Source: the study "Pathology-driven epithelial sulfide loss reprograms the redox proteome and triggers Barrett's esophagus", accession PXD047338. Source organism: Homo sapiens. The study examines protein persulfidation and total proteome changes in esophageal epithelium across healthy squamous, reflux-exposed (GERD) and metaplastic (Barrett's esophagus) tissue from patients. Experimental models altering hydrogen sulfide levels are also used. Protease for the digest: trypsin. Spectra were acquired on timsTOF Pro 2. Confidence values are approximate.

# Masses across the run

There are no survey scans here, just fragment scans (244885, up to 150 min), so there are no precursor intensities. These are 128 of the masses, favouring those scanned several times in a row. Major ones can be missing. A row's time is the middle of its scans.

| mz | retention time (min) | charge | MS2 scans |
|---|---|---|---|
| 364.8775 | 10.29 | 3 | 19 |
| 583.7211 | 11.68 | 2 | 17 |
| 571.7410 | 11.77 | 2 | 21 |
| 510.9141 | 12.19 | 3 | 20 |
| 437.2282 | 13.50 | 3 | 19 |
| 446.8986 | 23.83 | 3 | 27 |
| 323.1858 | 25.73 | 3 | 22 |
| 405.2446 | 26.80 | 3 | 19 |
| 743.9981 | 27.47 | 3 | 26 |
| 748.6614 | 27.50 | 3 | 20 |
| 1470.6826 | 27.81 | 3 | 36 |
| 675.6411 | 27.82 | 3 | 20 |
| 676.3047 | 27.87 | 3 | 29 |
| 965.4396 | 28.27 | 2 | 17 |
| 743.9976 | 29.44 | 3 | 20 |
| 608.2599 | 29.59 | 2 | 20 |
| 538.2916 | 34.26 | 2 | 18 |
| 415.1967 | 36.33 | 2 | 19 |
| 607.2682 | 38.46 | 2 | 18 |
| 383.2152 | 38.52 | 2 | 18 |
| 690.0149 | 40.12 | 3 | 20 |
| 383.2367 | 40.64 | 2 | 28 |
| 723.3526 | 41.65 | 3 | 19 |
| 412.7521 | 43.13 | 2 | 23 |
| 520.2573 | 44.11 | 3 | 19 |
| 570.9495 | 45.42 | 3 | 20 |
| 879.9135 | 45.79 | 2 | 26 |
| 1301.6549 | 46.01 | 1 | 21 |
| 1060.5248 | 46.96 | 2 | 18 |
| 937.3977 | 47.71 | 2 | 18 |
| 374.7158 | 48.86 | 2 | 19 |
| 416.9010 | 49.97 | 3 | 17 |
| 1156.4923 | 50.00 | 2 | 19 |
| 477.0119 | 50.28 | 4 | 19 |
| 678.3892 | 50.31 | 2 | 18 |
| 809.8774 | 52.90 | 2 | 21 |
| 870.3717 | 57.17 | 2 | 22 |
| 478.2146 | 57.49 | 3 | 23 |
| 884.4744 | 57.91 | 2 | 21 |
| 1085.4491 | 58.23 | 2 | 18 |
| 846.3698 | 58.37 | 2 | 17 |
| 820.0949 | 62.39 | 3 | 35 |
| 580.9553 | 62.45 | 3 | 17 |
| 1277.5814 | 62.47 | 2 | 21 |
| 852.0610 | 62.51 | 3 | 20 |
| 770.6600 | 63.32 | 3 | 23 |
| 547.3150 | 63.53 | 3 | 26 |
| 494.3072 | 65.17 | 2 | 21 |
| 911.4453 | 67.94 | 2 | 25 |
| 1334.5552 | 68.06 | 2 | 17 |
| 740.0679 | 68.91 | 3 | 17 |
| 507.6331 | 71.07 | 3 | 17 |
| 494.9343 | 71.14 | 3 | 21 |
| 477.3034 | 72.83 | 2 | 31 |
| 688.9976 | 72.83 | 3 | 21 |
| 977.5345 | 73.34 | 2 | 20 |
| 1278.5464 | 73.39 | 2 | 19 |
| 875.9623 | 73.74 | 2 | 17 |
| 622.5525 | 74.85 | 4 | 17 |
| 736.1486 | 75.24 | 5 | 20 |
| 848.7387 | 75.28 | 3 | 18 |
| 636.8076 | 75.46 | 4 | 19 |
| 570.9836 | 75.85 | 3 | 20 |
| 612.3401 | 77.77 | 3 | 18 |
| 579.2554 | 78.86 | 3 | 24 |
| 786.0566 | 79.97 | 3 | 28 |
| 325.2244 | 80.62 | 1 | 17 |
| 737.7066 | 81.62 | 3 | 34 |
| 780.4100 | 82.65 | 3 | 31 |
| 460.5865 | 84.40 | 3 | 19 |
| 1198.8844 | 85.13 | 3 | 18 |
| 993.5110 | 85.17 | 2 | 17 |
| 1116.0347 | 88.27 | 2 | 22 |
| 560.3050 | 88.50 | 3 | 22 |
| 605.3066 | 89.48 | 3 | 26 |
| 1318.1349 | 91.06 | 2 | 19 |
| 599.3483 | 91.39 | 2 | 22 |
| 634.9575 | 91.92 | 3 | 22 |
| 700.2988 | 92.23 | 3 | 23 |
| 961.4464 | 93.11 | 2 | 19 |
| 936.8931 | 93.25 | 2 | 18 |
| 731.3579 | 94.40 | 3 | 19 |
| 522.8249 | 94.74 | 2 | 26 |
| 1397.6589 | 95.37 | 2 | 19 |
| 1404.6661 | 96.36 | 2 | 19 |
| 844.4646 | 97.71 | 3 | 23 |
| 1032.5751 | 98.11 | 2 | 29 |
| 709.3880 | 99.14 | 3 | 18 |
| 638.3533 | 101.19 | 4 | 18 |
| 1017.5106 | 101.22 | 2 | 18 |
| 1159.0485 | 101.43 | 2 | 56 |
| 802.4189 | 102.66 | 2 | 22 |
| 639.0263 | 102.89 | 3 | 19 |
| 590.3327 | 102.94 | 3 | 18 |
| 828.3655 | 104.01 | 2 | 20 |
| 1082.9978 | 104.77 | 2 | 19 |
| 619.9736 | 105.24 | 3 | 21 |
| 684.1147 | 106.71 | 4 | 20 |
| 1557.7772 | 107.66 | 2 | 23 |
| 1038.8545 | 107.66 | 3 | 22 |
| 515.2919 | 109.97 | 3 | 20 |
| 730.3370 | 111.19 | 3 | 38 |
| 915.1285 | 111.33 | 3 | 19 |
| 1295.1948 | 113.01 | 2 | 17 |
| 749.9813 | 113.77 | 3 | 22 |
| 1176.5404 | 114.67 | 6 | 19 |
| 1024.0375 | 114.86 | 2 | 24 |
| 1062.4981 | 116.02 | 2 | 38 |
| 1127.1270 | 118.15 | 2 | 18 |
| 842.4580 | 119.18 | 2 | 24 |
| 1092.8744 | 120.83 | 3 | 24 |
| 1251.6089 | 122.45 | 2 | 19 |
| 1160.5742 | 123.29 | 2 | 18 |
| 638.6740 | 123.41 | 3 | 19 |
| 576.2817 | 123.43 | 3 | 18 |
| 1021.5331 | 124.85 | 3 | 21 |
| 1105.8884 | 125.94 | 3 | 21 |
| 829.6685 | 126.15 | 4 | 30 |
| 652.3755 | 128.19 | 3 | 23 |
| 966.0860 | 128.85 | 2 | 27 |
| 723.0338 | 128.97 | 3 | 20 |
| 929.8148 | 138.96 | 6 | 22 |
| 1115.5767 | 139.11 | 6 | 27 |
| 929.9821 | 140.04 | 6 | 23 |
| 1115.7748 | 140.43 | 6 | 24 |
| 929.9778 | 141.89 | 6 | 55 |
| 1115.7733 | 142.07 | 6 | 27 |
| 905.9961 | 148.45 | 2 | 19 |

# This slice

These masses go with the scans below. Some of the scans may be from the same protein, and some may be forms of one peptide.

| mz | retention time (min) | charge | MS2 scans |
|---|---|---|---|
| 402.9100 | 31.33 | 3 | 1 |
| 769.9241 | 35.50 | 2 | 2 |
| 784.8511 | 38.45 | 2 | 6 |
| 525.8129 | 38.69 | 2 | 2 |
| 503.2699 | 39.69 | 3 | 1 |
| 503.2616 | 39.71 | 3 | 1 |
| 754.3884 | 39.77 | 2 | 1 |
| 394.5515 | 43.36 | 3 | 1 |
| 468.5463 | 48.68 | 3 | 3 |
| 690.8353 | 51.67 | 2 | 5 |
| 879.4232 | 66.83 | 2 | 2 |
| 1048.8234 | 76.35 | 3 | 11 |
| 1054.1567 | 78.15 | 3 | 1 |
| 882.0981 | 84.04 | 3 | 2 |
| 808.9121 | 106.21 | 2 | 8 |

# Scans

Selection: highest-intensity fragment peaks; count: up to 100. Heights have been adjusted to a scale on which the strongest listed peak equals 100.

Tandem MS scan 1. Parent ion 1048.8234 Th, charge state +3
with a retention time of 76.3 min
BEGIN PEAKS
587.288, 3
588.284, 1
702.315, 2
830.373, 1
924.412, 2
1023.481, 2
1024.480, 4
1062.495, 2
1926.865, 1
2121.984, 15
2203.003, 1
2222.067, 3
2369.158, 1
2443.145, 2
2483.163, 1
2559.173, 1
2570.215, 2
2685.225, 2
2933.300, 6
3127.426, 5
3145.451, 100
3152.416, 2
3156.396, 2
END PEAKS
Peak assignments: 587.29 = y5, 702.32 = y6, 830.37 = y7, 924.41 = b8, 1023.48 = b9, 2121.98 = y18, 2443.15 = b21
Peptide call: IVTM(+15.99)DSNFVPVNDKYSM(+15.99)VELQDPNSNR, 60%

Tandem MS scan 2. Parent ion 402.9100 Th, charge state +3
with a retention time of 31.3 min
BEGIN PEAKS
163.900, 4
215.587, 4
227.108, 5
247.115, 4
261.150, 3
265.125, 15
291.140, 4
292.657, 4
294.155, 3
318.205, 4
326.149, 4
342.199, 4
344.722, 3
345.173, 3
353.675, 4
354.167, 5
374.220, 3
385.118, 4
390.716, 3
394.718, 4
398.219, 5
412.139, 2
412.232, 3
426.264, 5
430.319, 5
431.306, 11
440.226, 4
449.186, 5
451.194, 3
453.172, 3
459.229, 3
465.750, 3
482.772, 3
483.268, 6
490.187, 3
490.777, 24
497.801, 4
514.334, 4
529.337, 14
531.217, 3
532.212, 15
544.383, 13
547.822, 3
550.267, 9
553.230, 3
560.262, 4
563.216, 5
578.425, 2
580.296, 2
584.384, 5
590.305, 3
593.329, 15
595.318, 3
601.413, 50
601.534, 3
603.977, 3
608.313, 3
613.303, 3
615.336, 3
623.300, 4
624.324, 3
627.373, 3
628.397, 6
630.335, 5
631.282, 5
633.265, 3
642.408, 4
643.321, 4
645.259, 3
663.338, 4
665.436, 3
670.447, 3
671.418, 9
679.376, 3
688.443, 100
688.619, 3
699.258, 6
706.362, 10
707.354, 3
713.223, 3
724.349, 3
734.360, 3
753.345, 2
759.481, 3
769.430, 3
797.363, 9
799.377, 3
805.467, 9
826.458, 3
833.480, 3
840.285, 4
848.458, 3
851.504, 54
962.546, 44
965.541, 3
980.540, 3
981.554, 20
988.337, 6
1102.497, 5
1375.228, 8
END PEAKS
Peak assignments: 344.72 = y6++, 426.26 = y7++, 431.31 = y3, 490.78 = y8++, 544.38 = y4, 584.38 = y5-NH3, 601.41 = y5, 663.34 = b6, 670.45 = y6-H2O, 671.42 = y6-NH3, 688.44 = y6, 833.48 = y7-H2O, 851.50 = y7, 962.55 = y8-H2O, 980.54 = y8
Peptide call: LLEYSGLKKR, 99%

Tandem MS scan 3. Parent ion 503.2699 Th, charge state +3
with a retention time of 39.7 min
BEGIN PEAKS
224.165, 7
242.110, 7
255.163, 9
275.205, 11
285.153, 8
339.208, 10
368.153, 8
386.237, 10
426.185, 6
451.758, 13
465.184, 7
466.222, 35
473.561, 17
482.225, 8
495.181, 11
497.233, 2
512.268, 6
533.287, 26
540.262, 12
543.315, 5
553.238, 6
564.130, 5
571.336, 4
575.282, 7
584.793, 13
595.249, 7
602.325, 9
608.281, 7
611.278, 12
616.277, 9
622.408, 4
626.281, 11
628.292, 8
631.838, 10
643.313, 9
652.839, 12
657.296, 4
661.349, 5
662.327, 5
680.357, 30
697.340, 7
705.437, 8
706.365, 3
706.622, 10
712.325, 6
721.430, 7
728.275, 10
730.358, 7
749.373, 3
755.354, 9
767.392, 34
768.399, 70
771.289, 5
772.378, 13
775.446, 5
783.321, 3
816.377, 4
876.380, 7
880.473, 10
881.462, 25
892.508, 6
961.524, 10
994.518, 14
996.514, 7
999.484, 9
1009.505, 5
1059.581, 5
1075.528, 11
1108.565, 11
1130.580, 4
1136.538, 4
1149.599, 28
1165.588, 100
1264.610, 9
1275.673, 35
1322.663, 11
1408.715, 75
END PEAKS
Peak assignments: 275.21 = y2, 386.24 = y3-H2O, 497.23 = b6-NH3, 533.29 = y4, 611.28 = b7-NH3, 652.84 = y12-NH3++, 661.35 = y12++, 680.36 = y5, 749.37 = y6-H2O, 767.39 = y6, 880.47 = y7, 994.52 = y8, 1108.57 = y9, 1165.59 = y10, 1408.72 = y13
Peptide call: VSGVGNNISFEEKK, 90%

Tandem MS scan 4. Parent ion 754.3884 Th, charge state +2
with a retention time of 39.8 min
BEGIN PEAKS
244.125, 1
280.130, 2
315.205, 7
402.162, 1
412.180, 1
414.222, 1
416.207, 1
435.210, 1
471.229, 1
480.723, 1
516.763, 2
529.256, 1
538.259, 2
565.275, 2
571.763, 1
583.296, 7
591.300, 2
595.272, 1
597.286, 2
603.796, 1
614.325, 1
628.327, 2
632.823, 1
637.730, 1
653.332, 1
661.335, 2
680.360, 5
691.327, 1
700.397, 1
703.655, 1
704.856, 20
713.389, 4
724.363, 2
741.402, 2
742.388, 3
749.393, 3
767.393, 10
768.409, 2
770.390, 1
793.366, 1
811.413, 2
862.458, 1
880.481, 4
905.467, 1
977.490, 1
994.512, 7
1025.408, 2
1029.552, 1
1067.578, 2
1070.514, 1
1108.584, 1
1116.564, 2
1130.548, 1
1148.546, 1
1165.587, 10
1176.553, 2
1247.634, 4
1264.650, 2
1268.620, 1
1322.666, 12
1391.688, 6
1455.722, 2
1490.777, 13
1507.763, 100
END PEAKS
The same neutral mass as scan 3, in a different charge state and at about the same time. Recurring here: scan 3's y5, y6, y7, y8, y9, y10 and y12++.
Peak assignments: 244.13 = b3, 583.30 = y10++, 632.82 = y11++, 661.34 = y12++, 680.36 = y5, 704.86 = y13++, 713.39 = a8, 724.36 = b8-NH3, 741.40 = b8, 749.39 = y6-H2O, 767.39 = y6, 862.46 = y7-H2O, 880.48 = y7, 977.49 = y8-NH3, 994.51 = y8, 1108.58 = y9, 1148.55 = y10-NH3, 1165.59 = y10, 1247.63 = y11-NH3, 1264.65 = y11, 1391.69 = y13-NH3
Peptide call: VSGVGNNISFEEKK, 99%

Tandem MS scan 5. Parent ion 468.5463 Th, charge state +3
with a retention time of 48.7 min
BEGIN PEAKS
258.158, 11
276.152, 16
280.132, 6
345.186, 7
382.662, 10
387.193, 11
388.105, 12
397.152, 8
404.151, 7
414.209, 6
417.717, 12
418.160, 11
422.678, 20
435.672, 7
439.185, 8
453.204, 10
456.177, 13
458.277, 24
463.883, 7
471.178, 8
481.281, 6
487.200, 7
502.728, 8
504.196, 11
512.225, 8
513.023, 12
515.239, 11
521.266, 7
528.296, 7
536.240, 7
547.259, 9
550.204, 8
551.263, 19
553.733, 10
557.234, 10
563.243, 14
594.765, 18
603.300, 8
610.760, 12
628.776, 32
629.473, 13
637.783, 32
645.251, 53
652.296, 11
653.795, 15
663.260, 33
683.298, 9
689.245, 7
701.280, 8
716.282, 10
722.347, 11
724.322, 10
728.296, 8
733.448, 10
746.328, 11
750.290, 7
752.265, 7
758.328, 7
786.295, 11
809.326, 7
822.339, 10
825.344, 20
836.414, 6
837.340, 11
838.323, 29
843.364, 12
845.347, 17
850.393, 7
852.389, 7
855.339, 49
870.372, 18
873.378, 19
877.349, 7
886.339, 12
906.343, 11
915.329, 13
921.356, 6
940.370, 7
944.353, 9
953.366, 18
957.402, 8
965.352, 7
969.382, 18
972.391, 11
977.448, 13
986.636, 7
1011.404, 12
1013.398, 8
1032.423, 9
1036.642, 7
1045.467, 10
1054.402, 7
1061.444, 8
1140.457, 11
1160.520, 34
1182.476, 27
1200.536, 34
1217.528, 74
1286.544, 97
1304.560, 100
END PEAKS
Compared with scan 4, this peptide measures about 104.15 Da lighter. Moved by the same mass: that scan's y6 to 663.26 (y5 here), y10 to 1061.44 (y9 here), y11 to 1160.52 (y10 here).
Peak assignments: 276.15 = y2, 388.11 = int. SFE(+23.96), 645.25 = y5-H2O, 663.26 = y5, 758.33 = y6-H2O, 1061.44 = y9, 1160.52 = y10, 1217.53 = y11, 1286.54 = y12-H2O, 1304.56 = y12
Peptide call: VSGVGNNISFEEK with an aluminium ion in place of three protons (+23.958 Da); the site is not settled, 90%

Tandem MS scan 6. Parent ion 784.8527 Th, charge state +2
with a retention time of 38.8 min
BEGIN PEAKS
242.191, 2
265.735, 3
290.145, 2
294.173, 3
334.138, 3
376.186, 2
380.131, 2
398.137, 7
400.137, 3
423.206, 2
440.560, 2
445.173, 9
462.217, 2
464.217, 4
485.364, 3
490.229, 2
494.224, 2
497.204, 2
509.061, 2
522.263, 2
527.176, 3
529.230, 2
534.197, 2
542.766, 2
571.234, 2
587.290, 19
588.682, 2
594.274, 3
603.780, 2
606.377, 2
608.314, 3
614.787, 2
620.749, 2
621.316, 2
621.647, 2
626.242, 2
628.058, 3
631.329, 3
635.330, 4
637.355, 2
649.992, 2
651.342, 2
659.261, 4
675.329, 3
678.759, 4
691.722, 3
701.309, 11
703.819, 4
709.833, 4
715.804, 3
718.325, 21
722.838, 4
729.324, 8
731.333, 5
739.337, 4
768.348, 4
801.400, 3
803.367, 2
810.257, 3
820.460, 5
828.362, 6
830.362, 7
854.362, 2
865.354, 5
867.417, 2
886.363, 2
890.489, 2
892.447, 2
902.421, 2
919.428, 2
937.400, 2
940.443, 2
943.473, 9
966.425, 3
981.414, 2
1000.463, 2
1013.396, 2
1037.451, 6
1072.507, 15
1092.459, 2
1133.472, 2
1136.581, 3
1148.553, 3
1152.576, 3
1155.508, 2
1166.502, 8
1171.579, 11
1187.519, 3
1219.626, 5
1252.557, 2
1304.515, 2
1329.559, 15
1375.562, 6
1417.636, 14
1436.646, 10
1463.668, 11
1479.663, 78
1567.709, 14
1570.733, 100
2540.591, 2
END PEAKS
Peak assignments: 334.14 = b3-CH4SO, 380.13 = b3-H2O, 398.14 = b3, 490.23 = y4, 497.20 = b4, 587.29 = y5, 626.24 = b5, 739.34 = b6, 830.36 = y7, 943.47 = y8, 1072.51 = y9, 1171.58 = y10
Peptide call: YSM(+15.99)VELQDPNSNR, 90%

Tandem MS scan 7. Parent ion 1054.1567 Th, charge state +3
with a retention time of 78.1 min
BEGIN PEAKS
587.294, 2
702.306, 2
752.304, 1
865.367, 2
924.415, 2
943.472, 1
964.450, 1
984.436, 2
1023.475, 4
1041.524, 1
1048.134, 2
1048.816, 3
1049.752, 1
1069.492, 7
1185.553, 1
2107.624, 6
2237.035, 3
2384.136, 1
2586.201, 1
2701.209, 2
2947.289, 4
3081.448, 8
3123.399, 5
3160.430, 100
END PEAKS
Peak assignments: 587.29 = y5, 702.31 = y6, 924.42 = b8, 943.47 = y8, 1023.48 = b9, 1048.13 = precursor-H2O+++, 1069.49 = y18++, 2237.04 = y19, 2384.14 = y20
Peptide call: IVTM(+15.99)DSNFVPVNDKYSM(+31.99)VELQDPNSNR, 35%

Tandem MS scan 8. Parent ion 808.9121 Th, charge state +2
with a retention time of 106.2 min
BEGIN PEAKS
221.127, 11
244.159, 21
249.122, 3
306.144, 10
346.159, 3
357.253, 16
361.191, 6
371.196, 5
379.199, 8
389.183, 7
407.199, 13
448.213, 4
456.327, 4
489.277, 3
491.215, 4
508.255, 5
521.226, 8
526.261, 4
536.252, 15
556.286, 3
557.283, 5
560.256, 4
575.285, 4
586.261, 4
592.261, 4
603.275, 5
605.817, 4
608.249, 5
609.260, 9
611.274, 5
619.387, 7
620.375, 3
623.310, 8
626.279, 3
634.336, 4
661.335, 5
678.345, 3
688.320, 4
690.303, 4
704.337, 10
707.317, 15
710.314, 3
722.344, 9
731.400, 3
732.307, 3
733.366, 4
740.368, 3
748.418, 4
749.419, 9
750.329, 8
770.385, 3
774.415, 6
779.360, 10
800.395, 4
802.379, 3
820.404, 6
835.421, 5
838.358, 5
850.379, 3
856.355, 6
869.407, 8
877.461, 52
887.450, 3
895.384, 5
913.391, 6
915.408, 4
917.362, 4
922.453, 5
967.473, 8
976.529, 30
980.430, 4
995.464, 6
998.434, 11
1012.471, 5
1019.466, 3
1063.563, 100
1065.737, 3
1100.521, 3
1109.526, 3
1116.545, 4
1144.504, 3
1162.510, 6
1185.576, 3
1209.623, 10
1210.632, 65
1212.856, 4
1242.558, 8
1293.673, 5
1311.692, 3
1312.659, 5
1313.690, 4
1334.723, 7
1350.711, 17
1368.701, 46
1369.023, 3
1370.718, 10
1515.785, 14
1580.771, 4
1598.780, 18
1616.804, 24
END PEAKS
Peak assignments: 221.13 = a2, 249.12 = b2, 306.14 = b3, 357.25 = y3, 379.20 = a4, 389.18 = b4-H2O, 407.20 = b4, 456.33 = y4, 521.23 = int. VEEY, 536.25 = b5-H2O, 605.82 = y10++, 619.39 = y5, 722.34 = b7-H2O, 731.40 = y6-NH3, 740.37 = b7, 748.42 = y6, 800.40 = precursor-NH3++, 869.41 = b8, 877.46 = y7, 976.53 = y8, 980.43 = b9-H2O, 998.43 = b9, 1063.56 = y9, 1210.63 = y10, 1242.56 = b11-H2O, 1293.67 = y11-H2O, 1311.69 = y11, 1350.71 = y12-H2O, 1368.70 = y12, 1515.79 = y13
Peptide call: TFGTFSVEEYVLPK, 99%

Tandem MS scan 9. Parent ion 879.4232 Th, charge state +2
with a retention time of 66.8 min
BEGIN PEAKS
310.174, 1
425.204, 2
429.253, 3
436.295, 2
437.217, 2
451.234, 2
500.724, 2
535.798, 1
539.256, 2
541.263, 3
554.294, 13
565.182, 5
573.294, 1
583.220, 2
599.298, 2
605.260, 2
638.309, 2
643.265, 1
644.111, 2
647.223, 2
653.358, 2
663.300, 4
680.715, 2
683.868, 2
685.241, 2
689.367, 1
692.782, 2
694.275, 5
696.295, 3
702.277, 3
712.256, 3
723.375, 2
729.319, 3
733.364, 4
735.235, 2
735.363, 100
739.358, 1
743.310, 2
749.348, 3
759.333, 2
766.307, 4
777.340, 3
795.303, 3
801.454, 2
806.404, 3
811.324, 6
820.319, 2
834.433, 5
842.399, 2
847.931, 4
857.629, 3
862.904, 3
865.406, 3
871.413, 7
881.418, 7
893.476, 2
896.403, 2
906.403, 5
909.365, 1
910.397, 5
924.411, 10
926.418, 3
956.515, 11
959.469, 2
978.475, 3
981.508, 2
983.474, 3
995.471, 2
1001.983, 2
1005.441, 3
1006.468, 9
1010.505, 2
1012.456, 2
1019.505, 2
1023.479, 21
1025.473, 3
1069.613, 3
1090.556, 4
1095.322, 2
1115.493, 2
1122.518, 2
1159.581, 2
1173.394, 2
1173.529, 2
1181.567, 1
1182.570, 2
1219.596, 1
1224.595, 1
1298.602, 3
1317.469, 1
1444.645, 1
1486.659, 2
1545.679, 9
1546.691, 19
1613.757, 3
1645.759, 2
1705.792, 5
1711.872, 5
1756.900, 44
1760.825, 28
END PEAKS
Peak assignments: 310.17 = y2, 425.20 = y3, 539.26 = y4, 554.29 = int. PVNDK, 599.30 = b6-CH4SO, 638.31 = y5, 663.30 = b6, 735.36 = y6, 749.35 = a7, 759.33 = b7-H2O, 777.34 = b7, 834.43 = y7, 906.40 = b8-H2O, 924.41 = b8, 981.51 = y8, 1006.47 = b9-NH3, 1023.48 = b9, 1182.57 = y10, 1219.60 = b11, 1444.65 = y12, 1545.68 = y13
Peptide call: IVTM(+15.99)DSNFVPVNDKY, 99%

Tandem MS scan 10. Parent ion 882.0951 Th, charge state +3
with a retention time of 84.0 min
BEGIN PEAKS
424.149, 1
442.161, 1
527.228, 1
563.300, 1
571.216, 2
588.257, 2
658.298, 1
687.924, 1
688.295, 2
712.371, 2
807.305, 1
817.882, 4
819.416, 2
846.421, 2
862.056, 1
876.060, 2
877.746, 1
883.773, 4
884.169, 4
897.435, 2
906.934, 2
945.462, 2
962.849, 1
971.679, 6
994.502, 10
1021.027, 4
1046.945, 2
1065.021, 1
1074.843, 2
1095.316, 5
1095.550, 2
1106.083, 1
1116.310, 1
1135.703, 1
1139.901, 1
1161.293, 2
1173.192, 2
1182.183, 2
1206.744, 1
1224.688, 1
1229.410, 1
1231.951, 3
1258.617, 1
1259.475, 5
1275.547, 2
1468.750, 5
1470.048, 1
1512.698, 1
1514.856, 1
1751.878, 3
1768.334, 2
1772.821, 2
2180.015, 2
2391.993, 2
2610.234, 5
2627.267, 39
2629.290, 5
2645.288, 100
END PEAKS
Peak assignments: 712.37 = y5, 994.50 = y8, 1095.55 = y9, 1258.62 = y10, 1468.75 = y12
Peptide call: QGNGTFVQTDKPLYTPGQQVYFR, 60%

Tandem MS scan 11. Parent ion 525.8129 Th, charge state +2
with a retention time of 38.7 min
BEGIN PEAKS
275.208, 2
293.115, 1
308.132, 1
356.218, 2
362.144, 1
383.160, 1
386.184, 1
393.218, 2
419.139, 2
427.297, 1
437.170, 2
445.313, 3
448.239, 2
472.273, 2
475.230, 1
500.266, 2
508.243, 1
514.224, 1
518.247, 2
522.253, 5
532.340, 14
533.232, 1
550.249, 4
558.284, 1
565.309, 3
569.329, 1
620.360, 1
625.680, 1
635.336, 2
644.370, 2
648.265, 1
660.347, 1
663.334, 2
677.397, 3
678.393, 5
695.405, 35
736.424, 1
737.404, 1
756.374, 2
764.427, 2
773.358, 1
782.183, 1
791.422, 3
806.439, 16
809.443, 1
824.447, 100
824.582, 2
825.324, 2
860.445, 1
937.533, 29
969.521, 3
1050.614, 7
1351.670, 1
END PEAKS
Compared with scan 2, this peptide measures about 156.10 Da lighter. Shared peaks include that scan's b6. Shifted by that mass: that scan's y3 to 275.21 (y2 here), y5 to 445.31 (y4 here), y6 to 532.34 (y5 here), y7 to 695.41 (y6 here), y8 to 824.45 (y7 here).
Peak assignments: 275.21 = y2, 293.12 = int. EY, 356.22 = b3, 445.31 = y4, 532.34 = y5, 635.34 = a6, 663.33 = b6, 677.40 = y6-H2O, 695.41 = y6, 806.44 = y7-H2O, 824.45 = y7, 937.53 = y8, 1050.61 = precursor
Peptide call: LLEYSGLKK, 99%

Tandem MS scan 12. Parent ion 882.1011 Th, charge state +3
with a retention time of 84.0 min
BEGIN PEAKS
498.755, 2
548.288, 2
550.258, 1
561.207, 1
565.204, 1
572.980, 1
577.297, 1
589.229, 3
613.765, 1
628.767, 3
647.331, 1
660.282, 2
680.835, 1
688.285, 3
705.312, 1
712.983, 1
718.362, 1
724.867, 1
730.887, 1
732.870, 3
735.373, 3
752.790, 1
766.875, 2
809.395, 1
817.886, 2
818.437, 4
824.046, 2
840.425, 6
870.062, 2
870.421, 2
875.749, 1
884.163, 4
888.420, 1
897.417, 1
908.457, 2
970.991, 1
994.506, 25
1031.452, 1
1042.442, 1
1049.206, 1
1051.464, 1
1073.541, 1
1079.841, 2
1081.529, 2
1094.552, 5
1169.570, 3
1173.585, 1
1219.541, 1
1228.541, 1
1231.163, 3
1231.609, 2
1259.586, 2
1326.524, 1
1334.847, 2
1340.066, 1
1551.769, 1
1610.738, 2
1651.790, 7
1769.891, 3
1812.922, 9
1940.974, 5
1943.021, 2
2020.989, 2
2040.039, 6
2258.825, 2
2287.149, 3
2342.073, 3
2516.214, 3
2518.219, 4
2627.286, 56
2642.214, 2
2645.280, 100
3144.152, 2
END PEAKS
Peak assignments: 548.29 = y9++, 766.88 = b14-NH3++, 840.43 = y6, 970.99 = y16++, 994.51 = y8, 1031.45 = b10-NH3, 1812.92 = y15, 1940.97 = y16, 2040.04 = y17, 2516.21 = y22
Peptide call: QGNGTFVQTDKPLYTPGQQVYFR, 90%

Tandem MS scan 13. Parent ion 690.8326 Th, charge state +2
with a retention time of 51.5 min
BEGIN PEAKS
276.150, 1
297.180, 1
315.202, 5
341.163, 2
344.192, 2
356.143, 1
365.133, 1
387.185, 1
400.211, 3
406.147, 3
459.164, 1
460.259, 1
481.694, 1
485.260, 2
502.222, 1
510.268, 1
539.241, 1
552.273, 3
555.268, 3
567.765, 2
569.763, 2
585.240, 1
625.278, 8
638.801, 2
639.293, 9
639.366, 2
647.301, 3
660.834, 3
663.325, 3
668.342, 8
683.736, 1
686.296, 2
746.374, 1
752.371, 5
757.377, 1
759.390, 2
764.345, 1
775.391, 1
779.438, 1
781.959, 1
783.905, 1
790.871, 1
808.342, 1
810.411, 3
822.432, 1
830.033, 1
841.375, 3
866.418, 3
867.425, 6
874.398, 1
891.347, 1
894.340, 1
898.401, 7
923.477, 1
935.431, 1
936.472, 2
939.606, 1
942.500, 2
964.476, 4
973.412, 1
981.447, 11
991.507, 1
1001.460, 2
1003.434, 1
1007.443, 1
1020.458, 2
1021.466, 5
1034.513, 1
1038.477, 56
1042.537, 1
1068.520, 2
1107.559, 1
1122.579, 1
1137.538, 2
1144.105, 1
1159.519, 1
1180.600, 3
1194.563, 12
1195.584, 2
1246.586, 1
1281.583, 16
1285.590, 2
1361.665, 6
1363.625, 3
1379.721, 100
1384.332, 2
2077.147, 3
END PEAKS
Relative to scan 5, this peptide measures about 22.97 Da lighter. Recurring here: scan 5's y2. Shifted by that mass: scan 5's y9 to 1038.48, y10 to 1137.54, y11 to 1194.56, y12 to 1281.58.
Peak assignments: 276.15 = y2, 387.19 = y3-H2O, 400.21 = b5, 552.27 = y4, 639.29 = y5, 752.37 = y6, 866.42 = y7, 981.45 = y8, 1020.46 = y9-H2O, 1021.47 = y9-NH3, 1038.48 = y9, 1137.54 = y10, 1194.56 = y11, 1281.58 = y12
Peptide call: VSGVGN(+0.98)NISFEEK, 90% or VSGVGNN(+0.98)ISFEEK, 5%
The site of the modification is ambiguous.

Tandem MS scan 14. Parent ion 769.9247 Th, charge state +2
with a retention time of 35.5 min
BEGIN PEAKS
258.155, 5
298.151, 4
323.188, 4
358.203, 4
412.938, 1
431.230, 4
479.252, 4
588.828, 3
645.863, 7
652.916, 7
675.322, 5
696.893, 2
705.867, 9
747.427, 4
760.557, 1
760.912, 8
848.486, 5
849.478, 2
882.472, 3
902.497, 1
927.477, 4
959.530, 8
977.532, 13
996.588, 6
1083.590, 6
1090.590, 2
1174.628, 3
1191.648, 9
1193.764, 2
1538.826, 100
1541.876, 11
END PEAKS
Peak assignments: 358.20 = y3-H2O, 431.23 = b4-H2O, 645.86 = y11++, 747.43 = y6, 760.91 = precursor-H2O++, 848.49 = y7, 902.50 = b8-H2O, 959.53 = y8-H2O, 977.53 = y8, 1090.59 = y9, 1174.63 = y10-NH3, 1191.65 = y10, 1538.83 = precursor
Peptide call: FTVTLETKDKTQK, 99%

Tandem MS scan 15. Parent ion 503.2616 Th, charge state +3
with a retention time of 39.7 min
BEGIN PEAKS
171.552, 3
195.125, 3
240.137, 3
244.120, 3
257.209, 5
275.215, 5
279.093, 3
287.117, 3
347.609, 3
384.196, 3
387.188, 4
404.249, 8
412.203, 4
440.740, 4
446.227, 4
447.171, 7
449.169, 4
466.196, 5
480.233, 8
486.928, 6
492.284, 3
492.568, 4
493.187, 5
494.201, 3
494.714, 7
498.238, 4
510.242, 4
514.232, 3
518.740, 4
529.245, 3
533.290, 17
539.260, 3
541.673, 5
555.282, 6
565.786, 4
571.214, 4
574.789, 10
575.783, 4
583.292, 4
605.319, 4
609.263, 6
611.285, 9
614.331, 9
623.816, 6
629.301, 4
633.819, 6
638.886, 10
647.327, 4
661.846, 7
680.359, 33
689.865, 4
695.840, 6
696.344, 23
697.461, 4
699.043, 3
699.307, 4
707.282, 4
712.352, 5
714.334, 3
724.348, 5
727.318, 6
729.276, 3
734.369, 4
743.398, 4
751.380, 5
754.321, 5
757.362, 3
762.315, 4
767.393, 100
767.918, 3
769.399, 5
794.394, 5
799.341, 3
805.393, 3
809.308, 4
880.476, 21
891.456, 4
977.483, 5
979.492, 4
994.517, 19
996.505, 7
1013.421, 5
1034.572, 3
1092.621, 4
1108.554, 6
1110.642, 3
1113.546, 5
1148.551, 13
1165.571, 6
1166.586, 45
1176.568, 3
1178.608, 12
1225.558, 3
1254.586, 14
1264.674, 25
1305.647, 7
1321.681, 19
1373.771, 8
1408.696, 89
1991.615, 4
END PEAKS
Same neutral mass as scan 4, in a different charge state and at about the same time. The peaks in common include that scan's y5, y6, y7, y8, y10 and y10++.
Peak assignments: 384.20 = y6++, 387.19 = int. EEK, 404.25 = y3, 440.74 = y7++, 493.19 = int. SFEE, 533.29 = y4, 574.79 = y10-NH3++, 583.29 = y10++, 611.29 = b7-NH3, 623.82 = y11-H2O++, 680.36 = y5, 695.84 = y13-H2O++, 696.34 = y13-NH3++, 724.35 = b8-NH3, 767.39 = y6, 880.48 = y7, 977.48 = y8-NH3, 994.52 = y8, 1108.55 = y9, 1148.55 = y10-NH3, 1165.57 = y10, 1321.68 = y12, 1408.70 = y13
Peptide call: VSGVGNNISFEEKK, 99%

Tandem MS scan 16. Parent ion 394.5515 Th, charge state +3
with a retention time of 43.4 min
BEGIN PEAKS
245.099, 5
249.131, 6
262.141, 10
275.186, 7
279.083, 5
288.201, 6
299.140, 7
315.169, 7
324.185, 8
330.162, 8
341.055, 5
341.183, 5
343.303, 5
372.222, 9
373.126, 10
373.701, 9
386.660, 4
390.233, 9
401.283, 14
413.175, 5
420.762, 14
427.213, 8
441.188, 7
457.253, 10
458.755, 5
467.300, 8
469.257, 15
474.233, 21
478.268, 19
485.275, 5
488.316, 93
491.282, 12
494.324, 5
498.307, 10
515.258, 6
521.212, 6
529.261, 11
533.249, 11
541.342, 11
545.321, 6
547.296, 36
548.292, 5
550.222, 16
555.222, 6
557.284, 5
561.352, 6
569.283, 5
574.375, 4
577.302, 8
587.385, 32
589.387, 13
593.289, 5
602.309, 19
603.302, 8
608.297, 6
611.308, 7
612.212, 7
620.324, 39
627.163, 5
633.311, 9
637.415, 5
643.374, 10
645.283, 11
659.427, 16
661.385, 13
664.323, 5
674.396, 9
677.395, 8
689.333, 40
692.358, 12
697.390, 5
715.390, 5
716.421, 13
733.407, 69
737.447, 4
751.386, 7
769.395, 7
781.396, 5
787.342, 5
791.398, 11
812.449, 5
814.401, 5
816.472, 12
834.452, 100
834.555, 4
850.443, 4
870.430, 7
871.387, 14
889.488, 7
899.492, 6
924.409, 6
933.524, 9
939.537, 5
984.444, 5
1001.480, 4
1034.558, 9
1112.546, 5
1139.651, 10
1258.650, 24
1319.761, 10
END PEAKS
Relative to scan 14, this peptide measures about 357.20 Da lighter. Moved by the same mass: scan 14's y6 to 390.23 (y3 here), y7 to 491.28 (y4 here), y8 to 620.32 (y5 here), y10 to 834.45 (y7 here).
Peak assignments: 262.14 = y2, 372.22 = y3-H2O, 390.23 = y3, 458.76 = y8-NH3++, 491.28 = y4, 602.31 = y5-H2O, 603.30 = y5-NH3, 620.32 = y5, 715.39 = y6-H2O, 733.41 = y6, 834.45 = y7, 933.52 = y8, 1034.56 = y9
Peptide call: FTVTLETKDK, 99%

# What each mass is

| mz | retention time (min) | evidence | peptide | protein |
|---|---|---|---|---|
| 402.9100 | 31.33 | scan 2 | LLEYSGLKKR | A2ML1 |
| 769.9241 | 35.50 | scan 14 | FTVTLETKDKTQK | A2ML1 |
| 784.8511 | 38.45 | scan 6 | YSM(+15.99)VELQDPNSNR | A2ML1 |
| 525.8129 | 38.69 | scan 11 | LLEYSGLKK | A2ML1 |
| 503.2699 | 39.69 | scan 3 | VSGVGNNISFEEKK | A2ML1 |
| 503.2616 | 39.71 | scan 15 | VSGVGNNISFEEKK | A2ML1 |
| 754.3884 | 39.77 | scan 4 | VSGVGNNISFEEKK | A2ML1 |
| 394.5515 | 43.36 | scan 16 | FTVTLETKDK | A2ML1 |
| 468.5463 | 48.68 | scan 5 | VSGVGNNISFEEK with an aluminium ion in place of three protons (+23.958 Da); the site is not settled | A2ML1 |
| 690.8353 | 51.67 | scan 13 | VSGVGN(+0.98)NISFEEK (site uncertain) | A2ML1 |
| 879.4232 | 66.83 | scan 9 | IVTM(+15.99)DSNFVPVNDKY | A2ML1 |
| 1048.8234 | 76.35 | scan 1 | IVTM(+15.99)DSNFVPVNDKYSM(+15.99)VELQDPNSNR (uncertain) | A2ML1, if the peptide is right |
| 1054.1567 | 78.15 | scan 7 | IVTM(+15.99)DSNFVPVNDKYSM(+31.99)VELQDPNSNR (only a guess) | A2ML1, if the peptide is right |
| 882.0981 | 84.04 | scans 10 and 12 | QGNGTFVQTDKPLYTPGQQVYFR | A2ML1 |
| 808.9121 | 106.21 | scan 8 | TFGTFSVEEYVLPK | A2ML1 |

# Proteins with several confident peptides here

- Scans 2, 3, 4, 5, 6, 8, 9, 11, 12, 13, 14, 15 and 16: 10 peptides of Alpha-2-macroglobulin-like protein 1 (A2ML1, A8K2U0). These scans cover residues 52-74, 98-111, 118-167 and 205-218 of its 1454 residues. Scans 1, 7 and 10 may belong here too.